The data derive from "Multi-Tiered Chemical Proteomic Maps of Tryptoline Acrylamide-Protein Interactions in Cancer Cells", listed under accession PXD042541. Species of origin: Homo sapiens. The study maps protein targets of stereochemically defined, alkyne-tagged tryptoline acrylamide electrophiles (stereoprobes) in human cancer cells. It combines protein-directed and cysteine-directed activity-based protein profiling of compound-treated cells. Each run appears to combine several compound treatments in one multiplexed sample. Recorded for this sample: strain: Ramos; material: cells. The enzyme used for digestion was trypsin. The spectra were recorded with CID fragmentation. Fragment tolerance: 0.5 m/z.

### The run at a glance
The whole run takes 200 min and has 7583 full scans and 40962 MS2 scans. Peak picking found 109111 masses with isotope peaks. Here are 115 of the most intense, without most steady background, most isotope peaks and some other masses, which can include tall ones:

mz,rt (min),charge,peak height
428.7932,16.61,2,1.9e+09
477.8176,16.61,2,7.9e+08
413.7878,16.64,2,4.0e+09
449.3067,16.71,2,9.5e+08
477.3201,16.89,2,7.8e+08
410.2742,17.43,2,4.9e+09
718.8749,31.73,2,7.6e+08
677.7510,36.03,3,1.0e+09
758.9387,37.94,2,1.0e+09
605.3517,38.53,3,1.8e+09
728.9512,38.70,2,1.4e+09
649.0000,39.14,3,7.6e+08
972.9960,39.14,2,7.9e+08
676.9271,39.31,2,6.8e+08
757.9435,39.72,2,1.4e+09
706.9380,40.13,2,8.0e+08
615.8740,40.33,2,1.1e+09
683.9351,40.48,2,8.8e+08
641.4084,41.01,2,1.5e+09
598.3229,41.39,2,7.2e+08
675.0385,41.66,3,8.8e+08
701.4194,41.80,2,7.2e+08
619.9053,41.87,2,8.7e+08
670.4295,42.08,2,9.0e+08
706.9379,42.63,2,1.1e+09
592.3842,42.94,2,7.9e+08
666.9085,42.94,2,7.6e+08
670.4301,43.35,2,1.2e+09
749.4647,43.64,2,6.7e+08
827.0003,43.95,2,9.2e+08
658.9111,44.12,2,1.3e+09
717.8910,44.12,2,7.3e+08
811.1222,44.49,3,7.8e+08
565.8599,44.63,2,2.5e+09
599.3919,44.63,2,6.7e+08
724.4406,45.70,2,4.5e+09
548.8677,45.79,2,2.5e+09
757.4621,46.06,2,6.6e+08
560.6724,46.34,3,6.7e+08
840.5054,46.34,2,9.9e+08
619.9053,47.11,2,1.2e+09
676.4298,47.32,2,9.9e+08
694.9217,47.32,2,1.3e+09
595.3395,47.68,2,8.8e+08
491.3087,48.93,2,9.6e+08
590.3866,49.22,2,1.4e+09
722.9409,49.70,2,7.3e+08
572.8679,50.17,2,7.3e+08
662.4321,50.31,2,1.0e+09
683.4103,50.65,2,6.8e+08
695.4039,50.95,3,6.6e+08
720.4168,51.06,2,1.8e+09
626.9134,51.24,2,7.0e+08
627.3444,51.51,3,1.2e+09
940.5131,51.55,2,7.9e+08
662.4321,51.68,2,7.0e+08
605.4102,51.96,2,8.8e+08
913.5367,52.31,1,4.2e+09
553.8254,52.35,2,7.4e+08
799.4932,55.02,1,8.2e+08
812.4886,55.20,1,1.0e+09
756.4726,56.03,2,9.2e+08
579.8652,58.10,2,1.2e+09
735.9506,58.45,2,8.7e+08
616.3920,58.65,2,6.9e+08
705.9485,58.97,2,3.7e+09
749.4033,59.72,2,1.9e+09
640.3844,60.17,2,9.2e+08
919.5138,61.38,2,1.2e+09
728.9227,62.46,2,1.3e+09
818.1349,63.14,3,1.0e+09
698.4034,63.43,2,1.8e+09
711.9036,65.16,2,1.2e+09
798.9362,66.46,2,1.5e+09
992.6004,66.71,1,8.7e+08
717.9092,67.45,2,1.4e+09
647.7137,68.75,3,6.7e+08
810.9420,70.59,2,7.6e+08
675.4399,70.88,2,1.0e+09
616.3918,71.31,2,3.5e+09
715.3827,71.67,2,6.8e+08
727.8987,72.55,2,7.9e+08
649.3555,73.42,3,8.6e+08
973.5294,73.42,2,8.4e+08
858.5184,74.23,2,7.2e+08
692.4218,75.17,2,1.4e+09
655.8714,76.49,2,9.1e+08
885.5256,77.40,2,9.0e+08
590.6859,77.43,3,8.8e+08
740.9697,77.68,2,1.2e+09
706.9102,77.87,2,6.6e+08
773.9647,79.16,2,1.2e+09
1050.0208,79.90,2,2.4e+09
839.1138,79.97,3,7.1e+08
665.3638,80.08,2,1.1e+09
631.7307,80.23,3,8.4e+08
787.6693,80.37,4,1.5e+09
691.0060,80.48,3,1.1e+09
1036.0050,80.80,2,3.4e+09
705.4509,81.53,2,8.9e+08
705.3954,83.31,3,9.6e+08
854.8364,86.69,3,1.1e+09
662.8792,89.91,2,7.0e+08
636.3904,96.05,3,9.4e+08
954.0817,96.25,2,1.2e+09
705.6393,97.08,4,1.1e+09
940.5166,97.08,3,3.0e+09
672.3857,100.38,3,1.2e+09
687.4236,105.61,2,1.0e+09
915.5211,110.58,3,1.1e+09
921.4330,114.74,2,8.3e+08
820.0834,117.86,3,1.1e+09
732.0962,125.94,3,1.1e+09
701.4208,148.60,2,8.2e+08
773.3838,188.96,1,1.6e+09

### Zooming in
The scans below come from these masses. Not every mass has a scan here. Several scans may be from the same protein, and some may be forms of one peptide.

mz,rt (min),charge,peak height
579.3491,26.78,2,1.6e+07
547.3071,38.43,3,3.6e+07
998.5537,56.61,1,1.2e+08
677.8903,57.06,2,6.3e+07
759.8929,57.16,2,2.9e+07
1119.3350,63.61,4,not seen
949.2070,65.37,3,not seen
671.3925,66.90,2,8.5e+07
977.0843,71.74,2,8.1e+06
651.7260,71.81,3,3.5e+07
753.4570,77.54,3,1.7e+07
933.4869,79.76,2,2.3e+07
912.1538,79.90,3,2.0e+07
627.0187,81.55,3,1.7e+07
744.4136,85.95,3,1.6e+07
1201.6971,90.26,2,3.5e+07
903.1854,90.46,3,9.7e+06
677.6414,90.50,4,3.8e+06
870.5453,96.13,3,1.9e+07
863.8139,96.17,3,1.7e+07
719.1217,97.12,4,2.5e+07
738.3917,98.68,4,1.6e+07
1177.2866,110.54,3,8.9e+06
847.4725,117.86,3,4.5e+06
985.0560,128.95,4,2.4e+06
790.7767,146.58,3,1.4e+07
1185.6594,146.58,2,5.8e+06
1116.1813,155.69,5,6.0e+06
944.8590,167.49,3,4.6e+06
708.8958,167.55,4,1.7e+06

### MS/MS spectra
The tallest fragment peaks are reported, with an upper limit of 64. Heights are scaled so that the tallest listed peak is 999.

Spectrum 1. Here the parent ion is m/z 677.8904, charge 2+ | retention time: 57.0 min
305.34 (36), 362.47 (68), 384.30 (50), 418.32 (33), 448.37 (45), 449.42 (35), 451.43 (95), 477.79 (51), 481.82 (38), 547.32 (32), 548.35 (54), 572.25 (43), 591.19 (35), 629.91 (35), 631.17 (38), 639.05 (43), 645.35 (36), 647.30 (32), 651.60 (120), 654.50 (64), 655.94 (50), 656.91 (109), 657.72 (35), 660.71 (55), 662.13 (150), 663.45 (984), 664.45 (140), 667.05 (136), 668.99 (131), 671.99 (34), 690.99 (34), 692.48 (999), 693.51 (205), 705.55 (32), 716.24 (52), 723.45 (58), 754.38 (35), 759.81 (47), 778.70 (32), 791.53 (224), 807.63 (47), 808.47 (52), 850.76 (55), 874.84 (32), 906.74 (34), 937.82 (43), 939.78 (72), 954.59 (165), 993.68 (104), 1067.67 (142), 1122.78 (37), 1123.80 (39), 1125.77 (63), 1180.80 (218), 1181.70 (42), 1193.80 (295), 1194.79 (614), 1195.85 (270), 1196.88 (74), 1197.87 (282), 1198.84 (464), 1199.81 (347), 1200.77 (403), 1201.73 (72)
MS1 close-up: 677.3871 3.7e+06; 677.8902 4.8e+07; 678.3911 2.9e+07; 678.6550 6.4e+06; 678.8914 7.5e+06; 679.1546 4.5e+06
Plausible peptides:
1) (tmtpro)-GSVDQYLLR, 99%
Matched peaks: y5 (692.48); b4 (663.45); b5 (791.53); b8 (1180.80); y5+i (693.51); b6 (954.59); b7 (1067.67); b4+i (664.45); precursor-H2O²⁺ (668.99); y8 (993.68); b1 (362.47); b3 (548.35); y3-NH3 (384.30); y6 (807.63); b8+i (1181.70); b4-H2O (645.35); y7 (906.74); y4-NH3 (547.32)

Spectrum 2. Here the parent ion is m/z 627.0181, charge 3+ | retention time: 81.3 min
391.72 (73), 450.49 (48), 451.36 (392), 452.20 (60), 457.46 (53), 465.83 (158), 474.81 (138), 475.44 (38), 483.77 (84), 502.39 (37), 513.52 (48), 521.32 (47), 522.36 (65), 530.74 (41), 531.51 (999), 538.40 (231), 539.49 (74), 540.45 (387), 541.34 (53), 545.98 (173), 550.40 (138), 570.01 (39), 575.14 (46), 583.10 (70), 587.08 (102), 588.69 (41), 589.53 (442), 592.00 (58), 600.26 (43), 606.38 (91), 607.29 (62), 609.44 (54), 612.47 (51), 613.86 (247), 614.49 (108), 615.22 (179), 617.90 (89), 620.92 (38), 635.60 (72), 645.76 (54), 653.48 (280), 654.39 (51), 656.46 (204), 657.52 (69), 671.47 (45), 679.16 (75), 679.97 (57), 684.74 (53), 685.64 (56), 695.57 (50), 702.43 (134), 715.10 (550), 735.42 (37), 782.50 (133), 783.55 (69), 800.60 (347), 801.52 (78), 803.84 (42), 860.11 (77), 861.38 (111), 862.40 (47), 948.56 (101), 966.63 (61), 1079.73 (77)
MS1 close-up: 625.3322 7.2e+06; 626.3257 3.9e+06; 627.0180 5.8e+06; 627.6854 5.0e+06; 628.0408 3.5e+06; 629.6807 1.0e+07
Plausible peptides:
1) (tmtpro)-TSLADSSIFDSK(tmtpro), 99%
Matched peaks: b8-H2O²⁺ (531.51); b11²⁺ (715.10); y1 (451.36); b8²⁺ (540.45); y4 (800.60); y3 (653.48); b9²⁺ (613.86); y2 (538.40); b7-H2O²⁺ (474.81); y4-H2O (782.50); b7-H2O (948.56); b3 (606.38); b7²⁺ (483.77); y4+i (801.52); b8 (1079.73); y2+i (539.49); b7 (966.63); y1+i (452.20); y3+i (654.39); y2-NH3 (521.32); b10²⁺ (671.47)

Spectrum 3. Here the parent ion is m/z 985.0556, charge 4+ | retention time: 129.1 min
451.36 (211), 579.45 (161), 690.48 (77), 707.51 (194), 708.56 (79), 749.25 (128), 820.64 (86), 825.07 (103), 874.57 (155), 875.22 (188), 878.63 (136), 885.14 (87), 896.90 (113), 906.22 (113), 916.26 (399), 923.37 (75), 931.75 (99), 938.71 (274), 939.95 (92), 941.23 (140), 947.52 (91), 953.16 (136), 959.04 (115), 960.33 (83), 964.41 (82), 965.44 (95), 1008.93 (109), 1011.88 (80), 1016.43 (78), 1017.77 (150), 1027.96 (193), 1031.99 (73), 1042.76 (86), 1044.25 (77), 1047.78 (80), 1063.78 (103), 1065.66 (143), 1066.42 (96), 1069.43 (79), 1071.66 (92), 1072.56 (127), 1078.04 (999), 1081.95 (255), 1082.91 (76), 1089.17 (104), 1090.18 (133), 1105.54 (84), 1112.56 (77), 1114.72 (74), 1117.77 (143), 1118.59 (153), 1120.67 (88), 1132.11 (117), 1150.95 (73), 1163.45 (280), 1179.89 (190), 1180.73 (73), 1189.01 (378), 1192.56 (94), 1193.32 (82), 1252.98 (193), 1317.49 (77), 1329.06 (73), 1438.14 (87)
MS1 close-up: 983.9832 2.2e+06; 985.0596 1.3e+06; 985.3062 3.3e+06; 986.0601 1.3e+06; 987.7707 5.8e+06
Plausible peptides:
1) (tmtpro)-LLQDK(tmtpro)NEQAVQSAQTIQQLEDQLQQK(tmtpro), 99%
Matched peaks: b16²⁺ (1189.01); b11²⁺ (938.71); b14²⁺ (1081.95); y1 (451.36); y3 (707.51); b17²⁺ (1252.98); b16-H2O²⁺ (1179.89); y2 (579.45); b10²⁺ (874.57); b13²⁺ (1017.77); b15²⁺ (1132.11); b9²⁺ (825.07); y6 (1063.78); y7 (1192.56); b20²⁺ (1438.14); y4 (820.64); y3+i (708.56); y3-NH3 (690.48); y15²⁺ (1031.99)

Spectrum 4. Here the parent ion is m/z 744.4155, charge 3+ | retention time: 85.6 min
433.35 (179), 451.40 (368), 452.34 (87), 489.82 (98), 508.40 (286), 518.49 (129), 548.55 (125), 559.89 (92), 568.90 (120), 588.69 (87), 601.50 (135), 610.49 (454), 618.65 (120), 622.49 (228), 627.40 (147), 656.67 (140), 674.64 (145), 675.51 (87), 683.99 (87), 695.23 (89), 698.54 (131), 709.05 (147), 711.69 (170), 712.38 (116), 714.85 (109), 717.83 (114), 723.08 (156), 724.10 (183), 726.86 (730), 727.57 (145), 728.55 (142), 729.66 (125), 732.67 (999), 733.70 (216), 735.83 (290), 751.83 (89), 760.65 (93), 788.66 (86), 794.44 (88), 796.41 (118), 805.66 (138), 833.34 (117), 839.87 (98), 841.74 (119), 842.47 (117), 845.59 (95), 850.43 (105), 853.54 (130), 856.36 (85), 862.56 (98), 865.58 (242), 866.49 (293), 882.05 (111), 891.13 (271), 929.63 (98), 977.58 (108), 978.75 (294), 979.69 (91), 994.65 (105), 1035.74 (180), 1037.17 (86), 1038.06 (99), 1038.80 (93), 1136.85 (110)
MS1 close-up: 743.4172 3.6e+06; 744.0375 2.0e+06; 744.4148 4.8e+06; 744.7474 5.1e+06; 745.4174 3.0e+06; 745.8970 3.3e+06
Plausible peptides:
1) (tmtpro)-QFTLALGTTQDENGK(tmtpro), 99%
Matched peaks: b9-H2O²⁺ (610.49); y1 (451.40); b6 (978.75); y5 (866.49); y2 (508.40); b14²⁺ or y14-H2O²⁺ (891.13); b5 (865.58); y3 (622.49); b7 (1035.74); y9²⁺ (627.40); b12²⁺ (805.66); b7²⁺ (518.49); y7²⁺ (548.55); b8²⁺ (568.90); y6-NH3 (977.58); y6 (994.65); b13²⁺ (862.56); b6+i (979.69); y1+i (452.34)

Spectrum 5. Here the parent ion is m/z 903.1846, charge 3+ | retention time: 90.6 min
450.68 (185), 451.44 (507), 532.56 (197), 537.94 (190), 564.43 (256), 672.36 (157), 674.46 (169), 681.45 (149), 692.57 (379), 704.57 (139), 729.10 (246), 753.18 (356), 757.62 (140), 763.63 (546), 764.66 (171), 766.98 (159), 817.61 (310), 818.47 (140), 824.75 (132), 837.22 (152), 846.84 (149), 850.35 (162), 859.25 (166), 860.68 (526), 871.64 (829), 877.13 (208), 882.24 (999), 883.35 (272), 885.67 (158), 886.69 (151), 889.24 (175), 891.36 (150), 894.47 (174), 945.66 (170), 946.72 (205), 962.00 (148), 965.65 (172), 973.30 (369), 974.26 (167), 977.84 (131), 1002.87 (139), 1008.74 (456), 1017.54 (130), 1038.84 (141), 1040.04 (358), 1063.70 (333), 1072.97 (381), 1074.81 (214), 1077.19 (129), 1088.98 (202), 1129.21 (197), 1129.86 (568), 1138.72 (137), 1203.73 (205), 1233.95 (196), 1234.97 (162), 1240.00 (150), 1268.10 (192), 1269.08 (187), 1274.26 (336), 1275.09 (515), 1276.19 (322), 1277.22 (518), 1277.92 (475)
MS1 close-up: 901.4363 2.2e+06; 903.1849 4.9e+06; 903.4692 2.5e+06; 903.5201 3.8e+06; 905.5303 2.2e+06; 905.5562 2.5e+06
Plausible peptides:
1) (tmtpro)-QVTALQEEGTLGLYHAQLK(tmtpro), 99%
Matched peaks: y13²⁺ (882.24); y4 (763.63); y1 (451.44); b16²⁺ (1008.74); b17²⁺ (1072.97); y3 (692.57); b15²⁺ (973.30); y11²⁺ (753.18); y6 (1063.70); b5 or y12²⁺ (817.61); y2 (564.43); b11-H2O²⁺ (729.10); b7 (1074.81); b8 (1203.73); y17²⁺ (1088.98); b18²⁺ or y18-H2O²⁺ (1129.21); y6²⁺ or b2 (532.56); y8 (1233.95); y4+i (764.66); b6 (945.66); y8+i (1234.97); b10²⁺ (681.45); b12-H2O²⁺ (757.62); b4 (704.57); y15²⁺ (1002.87)

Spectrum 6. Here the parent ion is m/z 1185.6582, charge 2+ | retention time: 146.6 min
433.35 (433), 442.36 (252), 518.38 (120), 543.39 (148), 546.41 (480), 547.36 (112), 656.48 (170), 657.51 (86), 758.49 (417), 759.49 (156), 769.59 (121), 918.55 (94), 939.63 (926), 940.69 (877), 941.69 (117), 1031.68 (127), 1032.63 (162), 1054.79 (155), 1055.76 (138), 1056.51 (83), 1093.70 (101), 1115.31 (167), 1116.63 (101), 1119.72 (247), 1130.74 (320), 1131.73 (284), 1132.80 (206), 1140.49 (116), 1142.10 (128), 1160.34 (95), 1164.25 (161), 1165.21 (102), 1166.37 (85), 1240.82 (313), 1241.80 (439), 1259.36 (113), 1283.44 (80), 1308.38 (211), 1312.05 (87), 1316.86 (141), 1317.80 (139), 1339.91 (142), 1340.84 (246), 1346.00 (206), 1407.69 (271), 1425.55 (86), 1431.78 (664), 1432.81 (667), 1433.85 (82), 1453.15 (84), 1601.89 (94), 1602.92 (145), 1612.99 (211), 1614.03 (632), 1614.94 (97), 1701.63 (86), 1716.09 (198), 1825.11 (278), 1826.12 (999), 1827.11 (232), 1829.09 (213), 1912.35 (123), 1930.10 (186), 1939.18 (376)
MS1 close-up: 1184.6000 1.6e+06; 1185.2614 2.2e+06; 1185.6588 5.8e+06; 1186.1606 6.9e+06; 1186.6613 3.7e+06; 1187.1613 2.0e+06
Plausible peptides:
1) (tmtpro)-QLPDC(cam)IVGEDGLILTPLGR, 99%
Matched peaks: y9 (939.63); b10+i (1432.81); b10 (1431.78); b2 (546.41); b1 (433.35); b4 (758.49); b7 (1130.74); y12 (1240.82); b7+i (1131.73); y17 (1825.11); y4 (442.36); y15 (1612.99); y6 (656.48); b4+i (759.49); y10 (1054.79); y5 (543.39); y13 (1339.91); b9 (1316.86); b9+i (1317.80); b6 (1031.68); y7 (769.59); a2 (518.38); b2+i (547.36); b12 (1601.89); b5 (918.55); y6+i (657.51)

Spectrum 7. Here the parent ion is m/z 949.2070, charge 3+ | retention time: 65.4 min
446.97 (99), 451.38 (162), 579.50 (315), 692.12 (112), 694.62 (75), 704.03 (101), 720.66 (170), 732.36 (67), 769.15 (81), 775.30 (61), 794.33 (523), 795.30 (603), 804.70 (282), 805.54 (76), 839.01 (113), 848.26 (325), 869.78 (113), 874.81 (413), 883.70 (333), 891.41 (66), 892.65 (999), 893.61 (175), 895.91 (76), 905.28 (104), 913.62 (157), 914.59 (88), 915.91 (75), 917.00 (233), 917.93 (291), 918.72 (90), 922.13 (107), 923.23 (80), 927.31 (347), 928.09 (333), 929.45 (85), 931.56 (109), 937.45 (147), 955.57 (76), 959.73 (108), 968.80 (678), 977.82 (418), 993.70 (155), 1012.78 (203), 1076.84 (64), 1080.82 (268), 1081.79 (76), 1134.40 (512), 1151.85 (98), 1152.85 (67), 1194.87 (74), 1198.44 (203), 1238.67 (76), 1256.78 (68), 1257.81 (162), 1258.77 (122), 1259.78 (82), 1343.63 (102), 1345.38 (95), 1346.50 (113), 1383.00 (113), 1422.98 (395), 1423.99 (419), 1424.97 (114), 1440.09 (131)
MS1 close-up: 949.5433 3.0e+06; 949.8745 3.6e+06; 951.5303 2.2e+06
Plausible peptides:
1) (tmtpro)-IRPLEVPTTAGPASASTPTDGAK(tmtpro), 99%
Matched peaks: y6 (892.65); b17-H2O²⁺ (968.80); y5 (795.30); b20²⁺ (1134.40); b17²⁺ (977.82); b15-H2O²⁺ (874.81); b16²⁺ (927.31); b15²⁺ (883.70); b14²⁺ (848.26); y3 (579.50); y17²⁺ (917.93); b13²⁺ (804.70); y8 (1080.82); b22²⁺ (1198.44); b6 (1012.78); y6+i (893.61); b11²⁺ (720.66); y1 (451.38); b5 (913.62); y7 (993.70); b11 (1440.09); b10 (1383.00); b10²⁺ (692.12); y12²⁺ (704.03); y6²⁺ (446.97); y9 (1151.85); b5+i (914.59); b12²⁺ (769.15); y8+i (1081.79); y10 (1238.67); y4 (694.62); y13²⁺ (732.36); y9+i (1152.85); b19²⁺ (1076.84)

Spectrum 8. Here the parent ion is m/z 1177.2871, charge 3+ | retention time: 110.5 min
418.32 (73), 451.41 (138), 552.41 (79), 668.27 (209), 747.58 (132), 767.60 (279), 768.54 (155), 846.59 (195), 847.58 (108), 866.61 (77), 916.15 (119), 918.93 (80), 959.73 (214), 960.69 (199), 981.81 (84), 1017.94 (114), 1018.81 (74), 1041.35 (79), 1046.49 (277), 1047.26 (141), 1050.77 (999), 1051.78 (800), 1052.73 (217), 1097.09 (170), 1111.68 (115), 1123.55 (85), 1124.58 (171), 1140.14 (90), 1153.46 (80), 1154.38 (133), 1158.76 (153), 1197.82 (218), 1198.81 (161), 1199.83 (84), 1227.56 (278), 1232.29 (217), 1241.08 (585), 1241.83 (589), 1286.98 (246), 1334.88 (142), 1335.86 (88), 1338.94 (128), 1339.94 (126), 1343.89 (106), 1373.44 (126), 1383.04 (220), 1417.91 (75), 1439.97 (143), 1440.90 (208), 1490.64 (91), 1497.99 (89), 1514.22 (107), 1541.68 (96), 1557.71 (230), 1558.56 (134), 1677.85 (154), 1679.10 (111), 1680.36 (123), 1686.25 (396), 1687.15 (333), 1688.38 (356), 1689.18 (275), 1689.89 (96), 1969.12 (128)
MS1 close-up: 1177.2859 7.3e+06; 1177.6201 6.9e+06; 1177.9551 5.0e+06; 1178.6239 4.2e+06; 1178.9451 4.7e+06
Plausible peptides:
1) (tmtpro)-LSGGQVLSEYTGPTSADLDHFPSVSQTK(tmtpro), 99%
Matched peaks: y7 (1050.77); y7+i (1051.78); b21²⁺ (1241.08); y4 (767.60); y17²⁺ (1046.49); y8 (1197.82); b7 (959.73); y9²⁺ (668.27); b6 (846.59); y8+i (1198.81); y4+i (768.54); y12 (1677.85); b11 (1439.97); y9 (1334.88); y1 (451.41); b5 (747.58); b10 (1338.94); b10+i (1339.94); b24-H2O²⁺ (1373.44); y16²⁺ (1017.94); b6+i (847.58); y9+i (1335.86); y14²⁺ (918.93); b18²⁺ (1041.35); y2 (552.41); y5 (866.61); b1 (418.32)

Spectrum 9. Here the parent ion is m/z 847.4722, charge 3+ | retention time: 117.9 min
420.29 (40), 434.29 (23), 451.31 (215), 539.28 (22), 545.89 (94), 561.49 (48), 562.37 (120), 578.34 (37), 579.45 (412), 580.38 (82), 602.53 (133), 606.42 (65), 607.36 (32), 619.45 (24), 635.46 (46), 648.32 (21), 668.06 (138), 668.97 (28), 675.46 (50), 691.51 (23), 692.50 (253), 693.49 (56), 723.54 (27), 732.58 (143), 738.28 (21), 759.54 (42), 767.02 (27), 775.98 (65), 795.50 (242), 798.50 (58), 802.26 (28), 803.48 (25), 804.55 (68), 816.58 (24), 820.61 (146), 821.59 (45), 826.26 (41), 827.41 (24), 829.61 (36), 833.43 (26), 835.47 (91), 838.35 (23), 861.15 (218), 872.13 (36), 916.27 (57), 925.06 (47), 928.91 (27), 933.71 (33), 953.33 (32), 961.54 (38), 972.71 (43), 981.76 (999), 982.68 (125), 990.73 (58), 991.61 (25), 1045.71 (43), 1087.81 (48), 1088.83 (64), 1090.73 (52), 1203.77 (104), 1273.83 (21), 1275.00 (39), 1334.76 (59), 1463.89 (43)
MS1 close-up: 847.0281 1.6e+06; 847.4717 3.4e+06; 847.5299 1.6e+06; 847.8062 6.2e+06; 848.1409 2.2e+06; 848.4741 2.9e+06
Plausible peptides:
1) (tmtpro)-EQLSAQELMESGLQIQK(tmtpro), 99%
Matched peaks: b15²⁺ (981.76); y2 (579.45); y3 (692.50); b12-H2O²⁺ (795.50); b13²⁺ (861.15); y1 (451.31); y4 (820.61); b10²⁺ (732.58); b9²⁺ (668.06); b8²⁺ (602.53); b2 (562.37); b8 (1203.77); b7²⁺ (545.89); y2+i (580.38); b12²⁺ (804.55); b11²⁺ (775.98); b9 (1334.76); y6 (990.73); y3+i (693.49); b7 (1090.73); y2-H2O (561.49); y4+i (821.59); b10 (1463.89); b6 (961.54); y6+i (991.61); b5-NH3 (816.58); b1 (434.29)

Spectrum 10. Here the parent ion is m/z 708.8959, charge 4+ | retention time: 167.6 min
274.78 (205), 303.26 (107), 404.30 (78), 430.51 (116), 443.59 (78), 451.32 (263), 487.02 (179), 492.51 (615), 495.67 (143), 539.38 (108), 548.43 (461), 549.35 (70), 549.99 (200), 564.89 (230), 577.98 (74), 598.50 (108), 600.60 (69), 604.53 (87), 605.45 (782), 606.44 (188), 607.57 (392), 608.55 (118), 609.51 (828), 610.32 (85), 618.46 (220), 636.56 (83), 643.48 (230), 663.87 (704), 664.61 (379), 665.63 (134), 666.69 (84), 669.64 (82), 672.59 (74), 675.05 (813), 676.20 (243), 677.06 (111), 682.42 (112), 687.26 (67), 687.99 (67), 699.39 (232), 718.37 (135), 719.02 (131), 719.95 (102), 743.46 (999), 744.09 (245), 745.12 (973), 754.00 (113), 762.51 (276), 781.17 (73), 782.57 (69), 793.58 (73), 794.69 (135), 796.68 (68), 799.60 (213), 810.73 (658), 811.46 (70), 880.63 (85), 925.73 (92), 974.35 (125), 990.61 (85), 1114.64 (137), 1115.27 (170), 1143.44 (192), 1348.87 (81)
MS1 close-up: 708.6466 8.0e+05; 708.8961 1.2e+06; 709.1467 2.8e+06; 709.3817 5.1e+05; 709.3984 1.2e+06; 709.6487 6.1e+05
Plausible peptides:
1) (tmtpro)-DLQESISSAISALDDPPLAGPK(tmtpro), 99%
Matched peaks: b12-H2O²⁺ (745.12); b10²⁺ (675.05); y3 (605.45); y10²⁺ (663.87); b13²⁺ (810.73); y7²⁺ (492.51); y2 (548.43); y9²⁺ (607.57); y1 (451.32); y11²⁺ (699.39); b3-H2O (643.48); y13²⁺ (799.60); y2²⁺ (274.78); y8²⁺ (549.99); b20²⁺ (1143.44); y3+i (606.44); b19²⁺ (1114.64); b11²⁺ (718.37); b16²⁺ (974.35); b12²⁺ (754.00); y3²⁺ (303.26); b15²⁺ (925.73); b6 (990.61); b10 (1348.87); y2+i (549.35)

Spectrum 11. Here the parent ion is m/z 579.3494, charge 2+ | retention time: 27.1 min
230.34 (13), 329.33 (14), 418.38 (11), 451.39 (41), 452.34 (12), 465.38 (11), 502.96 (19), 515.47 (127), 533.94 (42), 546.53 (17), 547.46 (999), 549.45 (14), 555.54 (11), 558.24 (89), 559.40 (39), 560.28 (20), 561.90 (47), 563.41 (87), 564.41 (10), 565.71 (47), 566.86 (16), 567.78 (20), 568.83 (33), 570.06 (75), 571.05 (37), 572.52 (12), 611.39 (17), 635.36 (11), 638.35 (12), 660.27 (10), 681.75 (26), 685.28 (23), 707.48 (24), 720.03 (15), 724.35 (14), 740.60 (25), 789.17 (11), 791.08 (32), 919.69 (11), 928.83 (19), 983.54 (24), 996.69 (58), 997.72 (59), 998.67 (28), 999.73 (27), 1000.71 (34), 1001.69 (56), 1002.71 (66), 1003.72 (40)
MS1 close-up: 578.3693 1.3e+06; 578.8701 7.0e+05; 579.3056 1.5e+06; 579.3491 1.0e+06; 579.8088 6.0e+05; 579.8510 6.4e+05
Plausible peptides:
1) (tmtpro)-ELEIPPR, 65%
2) other, 35%
Matched peaks: b2 (547.46); b6 (983.54); y6-NH3 (707.48)

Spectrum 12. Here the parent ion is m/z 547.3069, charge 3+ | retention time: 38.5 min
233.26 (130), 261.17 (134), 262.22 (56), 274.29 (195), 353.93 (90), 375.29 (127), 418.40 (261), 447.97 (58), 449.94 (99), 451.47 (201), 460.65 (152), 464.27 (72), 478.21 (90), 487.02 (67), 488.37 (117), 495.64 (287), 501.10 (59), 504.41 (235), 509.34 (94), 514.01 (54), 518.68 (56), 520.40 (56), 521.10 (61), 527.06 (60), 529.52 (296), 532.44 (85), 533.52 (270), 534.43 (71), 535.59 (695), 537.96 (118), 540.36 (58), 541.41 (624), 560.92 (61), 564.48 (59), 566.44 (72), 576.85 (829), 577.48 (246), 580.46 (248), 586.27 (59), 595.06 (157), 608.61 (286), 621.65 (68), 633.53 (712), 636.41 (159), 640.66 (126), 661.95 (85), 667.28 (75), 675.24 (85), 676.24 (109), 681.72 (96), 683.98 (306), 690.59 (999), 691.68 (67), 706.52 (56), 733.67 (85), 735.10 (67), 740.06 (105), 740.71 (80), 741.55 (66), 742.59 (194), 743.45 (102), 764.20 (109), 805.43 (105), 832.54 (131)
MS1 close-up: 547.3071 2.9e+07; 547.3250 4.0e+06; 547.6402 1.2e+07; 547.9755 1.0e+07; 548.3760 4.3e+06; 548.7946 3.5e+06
Plausible peptides:
1) LFNLSK(tmtpro)EDDVR, 99%
Matched peaks: y9²⁺ (690.59); y7²⁺ (576.85); y8²⁺ or y5 (633.53); precursor-H2O³⁺ (541.41); b9²⁺ (683.98); y6²⁺ (533.52); y4 or b6²⁺ (504.41); y2 (274.29); b2 (261.17); a2 (233.26); b3 (375.29); b4 (488.37); y10²⁺ (764.20); b10²⁺ (733.67)

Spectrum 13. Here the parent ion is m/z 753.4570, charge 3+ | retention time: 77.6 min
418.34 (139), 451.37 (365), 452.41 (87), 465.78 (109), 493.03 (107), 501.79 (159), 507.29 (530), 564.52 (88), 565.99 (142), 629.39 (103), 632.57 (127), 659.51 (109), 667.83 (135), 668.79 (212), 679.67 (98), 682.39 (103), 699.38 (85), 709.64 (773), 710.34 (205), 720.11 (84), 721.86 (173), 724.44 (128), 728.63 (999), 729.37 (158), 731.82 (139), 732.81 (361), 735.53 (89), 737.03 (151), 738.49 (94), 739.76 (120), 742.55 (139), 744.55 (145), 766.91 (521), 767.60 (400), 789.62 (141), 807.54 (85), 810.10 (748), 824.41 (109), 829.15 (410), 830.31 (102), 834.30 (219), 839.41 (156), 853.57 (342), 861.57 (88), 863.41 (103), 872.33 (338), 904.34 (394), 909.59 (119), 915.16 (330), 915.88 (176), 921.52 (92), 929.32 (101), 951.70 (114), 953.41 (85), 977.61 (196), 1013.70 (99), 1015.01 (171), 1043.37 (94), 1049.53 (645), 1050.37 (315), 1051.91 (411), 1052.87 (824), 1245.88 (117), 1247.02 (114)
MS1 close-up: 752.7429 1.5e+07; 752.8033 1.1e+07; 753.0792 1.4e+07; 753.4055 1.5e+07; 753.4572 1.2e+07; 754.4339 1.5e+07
Plausible peptides:
1) (tmtpro)-LALEGLTEDK(tmtpro)EK(tmtpro), 90%
Matched peaks: y9²⁺ (829.15); b11²⁺ (904.34); y1 (451.37); b7²⁺ (501.79); b1 (418.34); b7-H2O²⁺ (493.03); y6²⁺ (679.67); y11²⁺ (921.52); y4²⁺ (564.52); y1+i (452.41)

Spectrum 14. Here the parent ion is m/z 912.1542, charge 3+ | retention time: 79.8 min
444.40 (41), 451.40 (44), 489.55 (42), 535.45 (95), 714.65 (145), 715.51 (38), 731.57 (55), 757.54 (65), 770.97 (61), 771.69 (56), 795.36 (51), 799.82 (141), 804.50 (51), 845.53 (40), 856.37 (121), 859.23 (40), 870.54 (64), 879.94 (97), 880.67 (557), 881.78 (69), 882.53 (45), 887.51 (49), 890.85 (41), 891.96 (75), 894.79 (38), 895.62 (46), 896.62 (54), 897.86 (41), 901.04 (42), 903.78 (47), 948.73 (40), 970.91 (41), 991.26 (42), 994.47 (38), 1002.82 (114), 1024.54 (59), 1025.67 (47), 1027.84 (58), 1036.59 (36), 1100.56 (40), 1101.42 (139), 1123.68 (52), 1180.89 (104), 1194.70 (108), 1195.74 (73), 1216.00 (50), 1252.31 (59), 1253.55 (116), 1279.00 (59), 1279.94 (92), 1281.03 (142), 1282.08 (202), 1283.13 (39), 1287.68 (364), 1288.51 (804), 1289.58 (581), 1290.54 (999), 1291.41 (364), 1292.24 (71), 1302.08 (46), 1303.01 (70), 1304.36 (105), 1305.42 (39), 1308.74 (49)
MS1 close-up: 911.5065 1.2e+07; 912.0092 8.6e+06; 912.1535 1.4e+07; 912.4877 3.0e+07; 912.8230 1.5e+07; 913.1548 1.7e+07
Plausible peptides:
1) (tmtpro)-ALIERPSQNNIGIQTMEC(cam)SLR, 99%
Matched peaks: b10²⁺ (714.65); b20²⁺ (1281.03); b12²⁺ (799.82); b13²⁺ (856.37); y17²⁺ (1002.82); y10 (1194.70); b18²⁺ (1180.89); y4 (535.45); y10+i (1195.74); b5-NH3 (870.54); b11²⁺ (770.97); y8 (1024.54); b4 (731.57); y19²⁺ (1123.68); y6 (795.36); b5 (887.51); y8+i (1025.67); b17²⁺ (1100.56)

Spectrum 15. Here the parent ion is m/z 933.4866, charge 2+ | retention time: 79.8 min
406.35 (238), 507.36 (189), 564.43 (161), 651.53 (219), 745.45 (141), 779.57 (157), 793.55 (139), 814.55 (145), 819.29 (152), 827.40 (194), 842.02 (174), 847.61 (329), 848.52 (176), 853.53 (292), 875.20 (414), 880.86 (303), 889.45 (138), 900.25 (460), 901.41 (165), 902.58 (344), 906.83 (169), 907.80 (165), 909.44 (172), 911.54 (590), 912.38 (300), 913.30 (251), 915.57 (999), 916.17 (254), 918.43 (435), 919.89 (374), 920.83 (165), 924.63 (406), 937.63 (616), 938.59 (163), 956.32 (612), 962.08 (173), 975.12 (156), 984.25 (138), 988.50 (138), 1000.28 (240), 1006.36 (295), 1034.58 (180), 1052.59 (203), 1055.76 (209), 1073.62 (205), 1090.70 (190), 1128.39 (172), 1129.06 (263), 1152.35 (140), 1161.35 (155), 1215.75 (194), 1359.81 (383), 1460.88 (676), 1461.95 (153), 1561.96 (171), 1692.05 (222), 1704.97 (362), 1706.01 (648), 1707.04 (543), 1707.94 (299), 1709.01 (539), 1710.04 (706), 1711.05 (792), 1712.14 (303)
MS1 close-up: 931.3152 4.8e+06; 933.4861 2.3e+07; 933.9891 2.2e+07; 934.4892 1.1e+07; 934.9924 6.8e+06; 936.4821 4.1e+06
Plausible peptides:
1) (tmtpro)-TTGSYDGSFSLSALR, 99%
Matched peaks: y14 (1460.88); y9 (937.63); b6-H2O (911.54); precursor-H2O²⁺ (924.63); y13 (1359.81); y8 (880.86); b6-H2O+i (912.38); b1 (406.35); b14 (1692.05); b4 (651.53); b8-H2O (1055.76); b8 (1073.62); y10 (1052.59); y11 (1215.75); b2 (507.36); y10-H2O (1034.58); y9+i (938.59); b3 (564.43); y14+i (1461.95); b5 (814.55); y7 (793.55)

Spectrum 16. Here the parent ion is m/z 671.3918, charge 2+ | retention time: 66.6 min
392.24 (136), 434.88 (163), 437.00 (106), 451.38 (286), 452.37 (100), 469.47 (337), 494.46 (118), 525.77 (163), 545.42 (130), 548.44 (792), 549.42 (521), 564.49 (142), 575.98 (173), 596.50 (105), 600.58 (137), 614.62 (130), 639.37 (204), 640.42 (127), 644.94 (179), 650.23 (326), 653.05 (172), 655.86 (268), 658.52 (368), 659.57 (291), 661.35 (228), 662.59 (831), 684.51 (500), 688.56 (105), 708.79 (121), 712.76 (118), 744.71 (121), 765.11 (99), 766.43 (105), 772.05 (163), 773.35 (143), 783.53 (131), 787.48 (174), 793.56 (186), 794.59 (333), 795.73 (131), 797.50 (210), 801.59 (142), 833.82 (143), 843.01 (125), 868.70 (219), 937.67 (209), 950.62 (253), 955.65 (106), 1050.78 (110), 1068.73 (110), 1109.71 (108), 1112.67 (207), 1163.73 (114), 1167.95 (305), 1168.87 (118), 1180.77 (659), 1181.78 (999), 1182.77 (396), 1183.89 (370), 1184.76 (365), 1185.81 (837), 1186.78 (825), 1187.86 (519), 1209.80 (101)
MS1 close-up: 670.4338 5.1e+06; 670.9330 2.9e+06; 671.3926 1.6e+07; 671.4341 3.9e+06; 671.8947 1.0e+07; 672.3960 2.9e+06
Plausible peptides:
1) (tmtpro)-SYEIASLVR, 99%
Matched peaks: precursor-H2O²⁺ (662.59); b3 (684.51); y6 (658.52); y8 (950.62); b5 (868.70); b4 (797.50); b6-H2O (937.67); y7 (787.48); b1 (392.24); y5 (545.42); b7-H2O (1050.78); b7 (1068.73); b6 (955.65)

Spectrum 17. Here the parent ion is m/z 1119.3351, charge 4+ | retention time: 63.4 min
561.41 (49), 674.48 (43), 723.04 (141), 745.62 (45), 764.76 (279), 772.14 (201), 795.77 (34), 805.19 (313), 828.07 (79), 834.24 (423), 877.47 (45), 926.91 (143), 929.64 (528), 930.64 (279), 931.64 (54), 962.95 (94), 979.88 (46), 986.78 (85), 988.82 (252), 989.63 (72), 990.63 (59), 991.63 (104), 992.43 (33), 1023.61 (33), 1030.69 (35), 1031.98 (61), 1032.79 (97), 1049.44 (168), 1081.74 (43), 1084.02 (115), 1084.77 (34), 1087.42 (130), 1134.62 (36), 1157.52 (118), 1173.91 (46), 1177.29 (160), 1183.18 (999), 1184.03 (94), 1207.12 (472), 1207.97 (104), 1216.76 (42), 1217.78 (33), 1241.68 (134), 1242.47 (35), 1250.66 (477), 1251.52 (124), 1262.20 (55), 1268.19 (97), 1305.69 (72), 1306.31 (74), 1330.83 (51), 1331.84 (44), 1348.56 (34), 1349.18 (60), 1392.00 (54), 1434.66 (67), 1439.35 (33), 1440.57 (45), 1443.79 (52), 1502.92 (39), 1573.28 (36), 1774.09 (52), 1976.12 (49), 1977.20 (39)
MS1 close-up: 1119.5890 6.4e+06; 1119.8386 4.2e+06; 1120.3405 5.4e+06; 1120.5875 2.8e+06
Plausible peptides:
1) (tmtpro)-K(tmtpro)SATVK(tmtpro)PGAVGAGEFVSPC(cam)ESGDNTGEPSALEEQR, 99%
Matched peaks: y8 (929.64); b17²⁺ (1250.66); b16²⁺ (1207.12); b17³⁺ (834.24); b6²⁺ (764.76); y8+i (930.64); y18²⁺ (988.82); b10²⁺ (926.91); b17-NH3²⁺ or b17-H2O²⁺ (1241.68); b15²⁺ (1157.52); b14²⁺ (1084.02); b21³⁺ (991.63); b20³⁺ (962.95); y19²⁺ (1031.98); y4 (561.41); y5 (674.48); y20²⁺ (1081.74); y11 (1216.76); y11+i (1217.78)

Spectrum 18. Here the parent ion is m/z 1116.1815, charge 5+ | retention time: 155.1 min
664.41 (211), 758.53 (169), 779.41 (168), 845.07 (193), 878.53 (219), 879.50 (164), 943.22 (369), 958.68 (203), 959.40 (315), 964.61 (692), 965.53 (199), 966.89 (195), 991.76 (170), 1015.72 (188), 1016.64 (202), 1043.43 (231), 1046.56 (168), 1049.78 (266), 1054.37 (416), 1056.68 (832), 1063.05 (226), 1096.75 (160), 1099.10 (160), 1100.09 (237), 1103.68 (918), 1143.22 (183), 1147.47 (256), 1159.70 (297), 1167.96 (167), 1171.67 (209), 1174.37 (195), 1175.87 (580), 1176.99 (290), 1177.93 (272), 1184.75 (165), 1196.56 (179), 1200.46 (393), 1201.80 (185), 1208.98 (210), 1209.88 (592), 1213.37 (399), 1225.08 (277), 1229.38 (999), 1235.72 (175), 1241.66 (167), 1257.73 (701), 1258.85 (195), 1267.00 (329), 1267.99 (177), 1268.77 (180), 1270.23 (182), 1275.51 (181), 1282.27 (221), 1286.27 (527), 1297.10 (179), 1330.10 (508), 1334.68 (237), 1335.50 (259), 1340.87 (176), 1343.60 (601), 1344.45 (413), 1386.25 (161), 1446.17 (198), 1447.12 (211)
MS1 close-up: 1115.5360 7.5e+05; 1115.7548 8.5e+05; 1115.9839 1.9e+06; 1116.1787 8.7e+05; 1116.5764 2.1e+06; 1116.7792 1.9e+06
Plausible peptides: not identified

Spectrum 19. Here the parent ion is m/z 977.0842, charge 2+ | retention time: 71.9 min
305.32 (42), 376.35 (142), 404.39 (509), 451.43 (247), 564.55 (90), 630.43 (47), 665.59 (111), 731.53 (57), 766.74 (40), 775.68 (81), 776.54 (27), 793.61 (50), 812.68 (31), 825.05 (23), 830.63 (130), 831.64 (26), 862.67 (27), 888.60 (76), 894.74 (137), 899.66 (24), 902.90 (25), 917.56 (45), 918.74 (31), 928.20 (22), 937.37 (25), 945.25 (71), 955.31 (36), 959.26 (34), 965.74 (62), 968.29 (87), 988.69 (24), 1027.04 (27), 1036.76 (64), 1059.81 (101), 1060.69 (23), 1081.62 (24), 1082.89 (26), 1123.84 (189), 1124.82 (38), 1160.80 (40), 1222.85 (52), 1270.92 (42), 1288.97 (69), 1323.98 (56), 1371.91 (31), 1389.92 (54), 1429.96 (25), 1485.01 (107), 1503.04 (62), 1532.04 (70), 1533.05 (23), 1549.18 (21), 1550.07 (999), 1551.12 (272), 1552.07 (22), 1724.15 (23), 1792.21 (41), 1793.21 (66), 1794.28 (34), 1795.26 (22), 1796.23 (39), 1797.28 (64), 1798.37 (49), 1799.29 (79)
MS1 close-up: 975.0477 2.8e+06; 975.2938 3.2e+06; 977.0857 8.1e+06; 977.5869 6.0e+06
Plausible peptides:
1) (tmtpro)-VPETVSAATQTIK(tmtpro), 99%
Matched peaks: y12 (1550.07); b1 (404.39); y12+i (1551.12); y1 (451.43); y8 (1123.84); a1 (376.35); y5 (894.74); b5 (830.63); y3 (665.59); b12-H2O (1485.01); b8 (1059.81); y2 (564.55); precursor-H2O²⁺ (968.29); y4-H2O or y12²⁺ (775.68); y12-H2O (1532.04); b10 (1288.97); y7 (1036.76); y6 (965.74); b12 (1503.04); b4 (731.53); y10 (1323.98); b11 (1389.92); y9 (1222.85); y4 (793.61); b3 (630.43); b6 (917.56); b10-H2O (1270.92); b9 (1160.80); y8+i (1124.82); b5-H2O (812.68); b6+i (918.74); b11-H2O (1371.91); b5+i (831.64); b7 (988.69); b6-H2O (899.66); b8+i (1060.69)

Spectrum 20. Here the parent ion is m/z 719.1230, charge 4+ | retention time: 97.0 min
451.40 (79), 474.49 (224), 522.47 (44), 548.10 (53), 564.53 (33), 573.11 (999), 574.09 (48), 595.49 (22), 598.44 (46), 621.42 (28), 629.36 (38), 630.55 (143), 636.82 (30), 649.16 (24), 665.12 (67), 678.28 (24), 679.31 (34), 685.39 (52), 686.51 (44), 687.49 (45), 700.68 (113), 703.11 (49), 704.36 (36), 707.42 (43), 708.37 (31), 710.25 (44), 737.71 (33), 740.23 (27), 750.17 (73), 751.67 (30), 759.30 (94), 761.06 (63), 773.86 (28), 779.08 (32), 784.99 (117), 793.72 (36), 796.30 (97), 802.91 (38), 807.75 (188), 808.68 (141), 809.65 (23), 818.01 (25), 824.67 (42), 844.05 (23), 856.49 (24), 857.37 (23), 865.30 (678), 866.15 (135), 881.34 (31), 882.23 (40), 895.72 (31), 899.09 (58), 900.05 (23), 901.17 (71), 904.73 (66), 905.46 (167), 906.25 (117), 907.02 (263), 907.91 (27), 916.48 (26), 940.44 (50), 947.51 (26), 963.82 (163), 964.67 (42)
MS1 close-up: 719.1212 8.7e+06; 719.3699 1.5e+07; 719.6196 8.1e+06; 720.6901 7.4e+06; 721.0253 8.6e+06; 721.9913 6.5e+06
Plausible peptides:
1) (tmtpro)-RNEQDFYAAVDDFRNEFK(tmtpro) with an M+1 precursor, 98%
Matched peaks: y6²⁺ (573.11); b12²⁺ (865.30); b5²⁺ (474.49); b11²⁺ (807.75); y13²⁺ (963.82); y7²⁺ (630.55); b9²⁺ (700.68); b16³⁺ (759.30); y1 (451.40); y2 (598.44); b3 (704.36); b5 (947.51)

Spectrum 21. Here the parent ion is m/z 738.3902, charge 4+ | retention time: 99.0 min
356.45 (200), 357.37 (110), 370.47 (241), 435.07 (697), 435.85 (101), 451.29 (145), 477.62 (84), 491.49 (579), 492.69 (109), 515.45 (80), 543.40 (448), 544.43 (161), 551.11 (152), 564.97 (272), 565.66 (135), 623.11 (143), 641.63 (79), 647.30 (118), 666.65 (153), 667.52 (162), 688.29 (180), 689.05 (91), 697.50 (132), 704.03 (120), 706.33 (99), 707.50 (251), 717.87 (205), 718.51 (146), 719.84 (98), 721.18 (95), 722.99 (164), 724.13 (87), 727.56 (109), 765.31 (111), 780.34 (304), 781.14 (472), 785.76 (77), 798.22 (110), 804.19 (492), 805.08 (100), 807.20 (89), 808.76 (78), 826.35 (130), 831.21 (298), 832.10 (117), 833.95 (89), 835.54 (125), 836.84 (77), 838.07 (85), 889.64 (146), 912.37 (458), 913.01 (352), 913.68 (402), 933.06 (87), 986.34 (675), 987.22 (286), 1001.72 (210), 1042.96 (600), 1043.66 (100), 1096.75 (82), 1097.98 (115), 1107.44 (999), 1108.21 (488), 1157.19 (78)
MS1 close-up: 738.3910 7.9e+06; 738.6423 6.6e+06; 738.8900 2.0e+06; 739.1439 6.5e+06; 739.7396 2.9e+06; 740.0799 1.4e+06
Plausible peptides: no confident match

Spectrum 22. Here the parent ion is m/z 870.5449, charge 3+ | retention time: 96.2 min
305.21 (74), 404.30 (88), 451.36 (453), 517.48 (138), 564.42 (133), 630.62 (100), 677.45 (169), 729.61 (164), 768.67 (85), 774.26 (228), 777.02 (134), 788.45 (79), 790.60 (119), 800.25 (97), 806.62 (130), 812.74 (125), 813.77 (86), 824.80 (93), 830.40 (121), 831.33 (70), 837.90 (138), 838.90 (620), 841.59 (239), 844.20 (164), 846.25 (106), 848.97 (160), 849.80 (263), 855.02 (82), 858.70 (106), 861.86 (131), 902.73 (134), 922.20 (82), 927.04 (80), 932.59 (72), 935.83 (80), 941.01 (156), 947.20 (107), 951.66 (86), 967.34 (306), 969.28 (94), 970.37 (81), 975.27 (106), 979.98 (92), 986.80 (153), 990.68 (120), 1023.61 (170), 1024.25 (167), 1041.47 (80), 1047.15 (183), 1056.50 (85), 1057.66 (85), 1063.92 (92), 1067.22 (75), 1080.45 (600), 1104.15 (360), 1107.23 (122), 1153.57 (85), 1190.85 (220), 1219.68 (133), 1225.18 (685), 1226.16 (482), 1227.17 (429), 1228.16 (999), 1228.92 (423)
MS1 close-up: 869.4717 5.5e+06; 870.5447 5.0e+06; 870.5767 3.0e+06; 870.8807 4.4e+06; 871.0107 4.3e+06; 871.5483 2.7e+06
Plausible peptides:
1) (tmtpro)-VILVQEAGK(tmtpro)QEELIK(tmtpro), 99%
Matched peaks: b14²⁺ (1080.45); y1 (451.36); y14²⁺ (1104.15); b12²⁺ (967.34); b9²⁺ (774.26); y13²⁺ (1047.15); b13²⁺ (1023.61); y3 (677.45); b4 (729.61); y11²⁺ (941.01); b6 (986.80); b2 (517.48); y8²⁺ (777.02); b11²⁺ (902.73); y2 (564.42); y4 (806.62); y9²⁺ (812.74); y12²⁺ (990.68); b3 (630.62); b1 (404.30); y5 (935.83); y4-H2O (788.45)

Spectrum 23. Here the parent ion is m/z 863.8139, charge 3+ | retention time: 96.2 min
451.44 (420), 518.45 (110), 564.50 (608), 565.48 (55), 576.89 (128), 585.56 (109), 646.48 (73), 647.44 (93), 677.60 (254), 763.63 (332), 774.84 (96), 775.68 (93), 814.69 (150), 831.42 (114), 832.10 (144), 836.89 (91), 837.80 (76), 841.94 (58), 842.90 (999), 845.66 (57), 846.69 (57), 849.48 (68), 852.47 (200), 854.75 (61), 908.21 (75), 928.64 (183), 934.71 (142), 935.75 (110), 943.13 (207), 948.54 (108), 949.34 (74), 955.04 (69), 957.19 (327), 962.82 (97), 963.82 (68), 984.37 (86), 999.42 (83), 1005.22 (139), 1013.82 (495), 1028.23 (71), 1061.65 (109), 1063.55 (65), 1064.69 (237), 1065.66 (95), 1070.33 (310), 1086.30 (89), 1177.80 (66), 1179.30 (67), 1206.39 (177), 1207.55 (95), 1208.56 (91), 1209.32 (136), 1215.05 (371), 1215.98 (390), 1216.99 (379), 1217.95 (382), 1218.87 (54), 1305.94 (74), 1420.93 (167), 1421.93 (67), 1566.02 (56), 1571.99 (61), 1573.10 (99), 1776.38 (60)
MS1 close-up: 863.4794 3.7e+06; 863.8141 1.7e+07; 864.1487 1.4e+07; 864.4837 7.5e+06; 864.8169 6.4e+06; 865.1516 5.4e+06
Plausible peptides:
1) (tmtpro)-NVEQSSDLQDQLNHLLK(tmtpro), 99%
Matched peaks: y2 (564.50); b15²⁺ (1013.82); y1 (451.44); y10²⁺ (763.63); b14²⁺ (957.19); b16²⁺ (1070.33); y3 (677.60); b7 (1064.69); y5 (928.64); b10 (1420.93); y4 (814.69); y12³⁺ (576.89); b12²⁺ (831.42); b2 (518.45); y7²⁺ (585.56); b11²⁺ (774.84); b7+i (1065.66); b3 (647.44); y16²⁺ (1086.30); y13²⁺ (908.21); b9 (1305.94); b10+i (1421.93); b8 (1177.80); b5-NH3 (845.66); y2+i (565.48)

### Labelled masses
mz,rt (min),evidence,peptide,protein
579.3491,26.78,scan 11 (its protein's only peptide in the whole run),(tmtpro)-ELEIPPR (uncertain),"LAD1, if the peptide is right (rests on one peptide)"
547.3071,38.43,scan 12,LFNLSK(tmtpro)EDDVR,RPS6
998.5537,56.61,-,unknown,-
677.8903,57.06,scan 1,(tmtpro)-GSVDQYLLR,RNF169
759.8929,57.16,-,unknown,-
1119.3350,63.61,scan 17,(tmtpro)-K(tmtpro)SATVK(tmtpro)PGAVGAGEFVSPC(cam)ESGDNTGEPSALEEQR,TP53BP1
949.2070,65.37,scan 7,(tmtpro)-IRPLEVPTTAGPASASTPTDGAK(tmtpro),PRR12
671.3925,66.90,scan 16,(tmtpro)-SYEIASLVR,SMPD4
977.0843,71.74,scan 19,(tmtpro)-VPETVSAATQTIK(tmtpro),TP53BP1
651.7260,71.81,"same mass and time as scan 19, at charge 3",(tmtpro)-VPETVSAATQTIK(tmtpro),TP53BP1
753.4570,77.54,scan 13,(tmtpro)-LALEGLTEDK(tmtpro)EK(tmtpro),GOLGB1
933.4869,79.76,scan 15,(tmtpro)-TTGSYDGSFSLSALR,ATRIP
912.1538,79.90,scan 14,(tmtpro)-ALIERPSQNNIGIQTMEC(cam)SLR,TP53BP1
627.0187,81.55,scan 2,(tmtpro)-TSLADSSIFDSK(tmtpro),ECT2
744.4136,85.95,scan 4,(tmtpro)-QFTLALGTTQDENGK(tmtpro),SMPD4
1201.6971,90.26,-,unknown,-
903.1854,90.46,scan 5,(tmtpro)-QVTALQEEGTLGLYHAQLK(tmtpro),GOLGB1
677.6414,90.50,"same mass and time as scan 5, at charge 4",(tmtpro)-QVTALQEEGTLGLYHAQLK(tmtpro),GOLGB1
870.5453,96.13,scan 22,(tmtpro)-VILVQEAGK(tmtpro)QEELIK(tmtpro),ECT2
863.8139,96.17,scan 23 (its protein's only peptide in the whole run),(tmtpro)-NVEQSSDLQDQLNHLLK(tmtpro),BORCS7 (rests on one peptide)
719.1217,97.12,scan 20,(tmtpro)-RNEQDFYAAVDDFRNEFK(tmtpro) with an M+1 precursor,ECT2
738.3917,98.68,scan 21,unknown,-
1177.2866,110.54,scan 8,(tmtpro)-LSGGQVLSEYTGPTSADLDHFPSVSQTK(tmtpro),RNF169
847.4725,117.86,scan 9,(tmtpro)-EQLSAQELMESGLQIQK(tmtpro),TP53BP1
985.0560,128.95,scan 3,(tmtpro)-LLQDK(tmtpro)NEQAVQSAQTIQQLEDQLQQK(tmtpro),GOLGB1
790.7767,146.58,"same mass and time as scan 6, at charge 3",(tmtpro)-QLPDC(cam)IVGEDGLILTPLGR,SMPD4
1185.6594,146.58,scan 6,(tmtpro)-QLPDC(cam)IVGEDGLILTPLGR,SMPD4
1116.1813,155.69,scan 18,unknown,-
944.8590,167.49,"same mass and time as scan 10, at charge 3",(tmtpro)-DLQESISSAISALDDPPLAGPK(tmtpro),PRR12
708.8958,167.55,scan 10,(tmtpro)-DLQESISSAISALDDPPLAGPK(tmtpro),PRR12

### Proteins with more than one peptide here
- Scans 1 and 8: 2 peptides of E3 ubiquitin-protein ligase RNF169 (RNF169, Q8NCN4). These scans cover residues 484-511 and 692-700 of its 708 residues.
- Scans 2, 20 and 22: 3 peptides of Protein ECT2 (ECT2, Q9H8V3). These scans cover residues 14-25, 53-67 and 250-267 of its 914 residues.
- Scans 3, 5 and 13: 3 peptides of Golgin subfamily B member 1 (GOLGB1, Q14789). These scans cover residues 405-430, 1574-1585 and 2617-2635 of its 3259 residues.
- Scans 4, 6 and 16: 3 peptides of Sphingomyelin phosphodiesterase 4 (SMPD4, Q9NXE4). These scans cover residues 678-692, 694-712 and 737-745 of its 866 residues.
- Scans 7 and 10: 2 peptides of Proline-rich protein 12 (PRR12, Q9ULL5). These scans cover residues 1176-1198 and 1393-1414 of its 2036 residues.
- Scans 9, 14, 17 and 19: 4 peptides of TP53-binding protein 1 (TP53BP1, Q12888). These scans cover residues 277-293, 1142-1175 and 1685-1719 of its 1972 residues.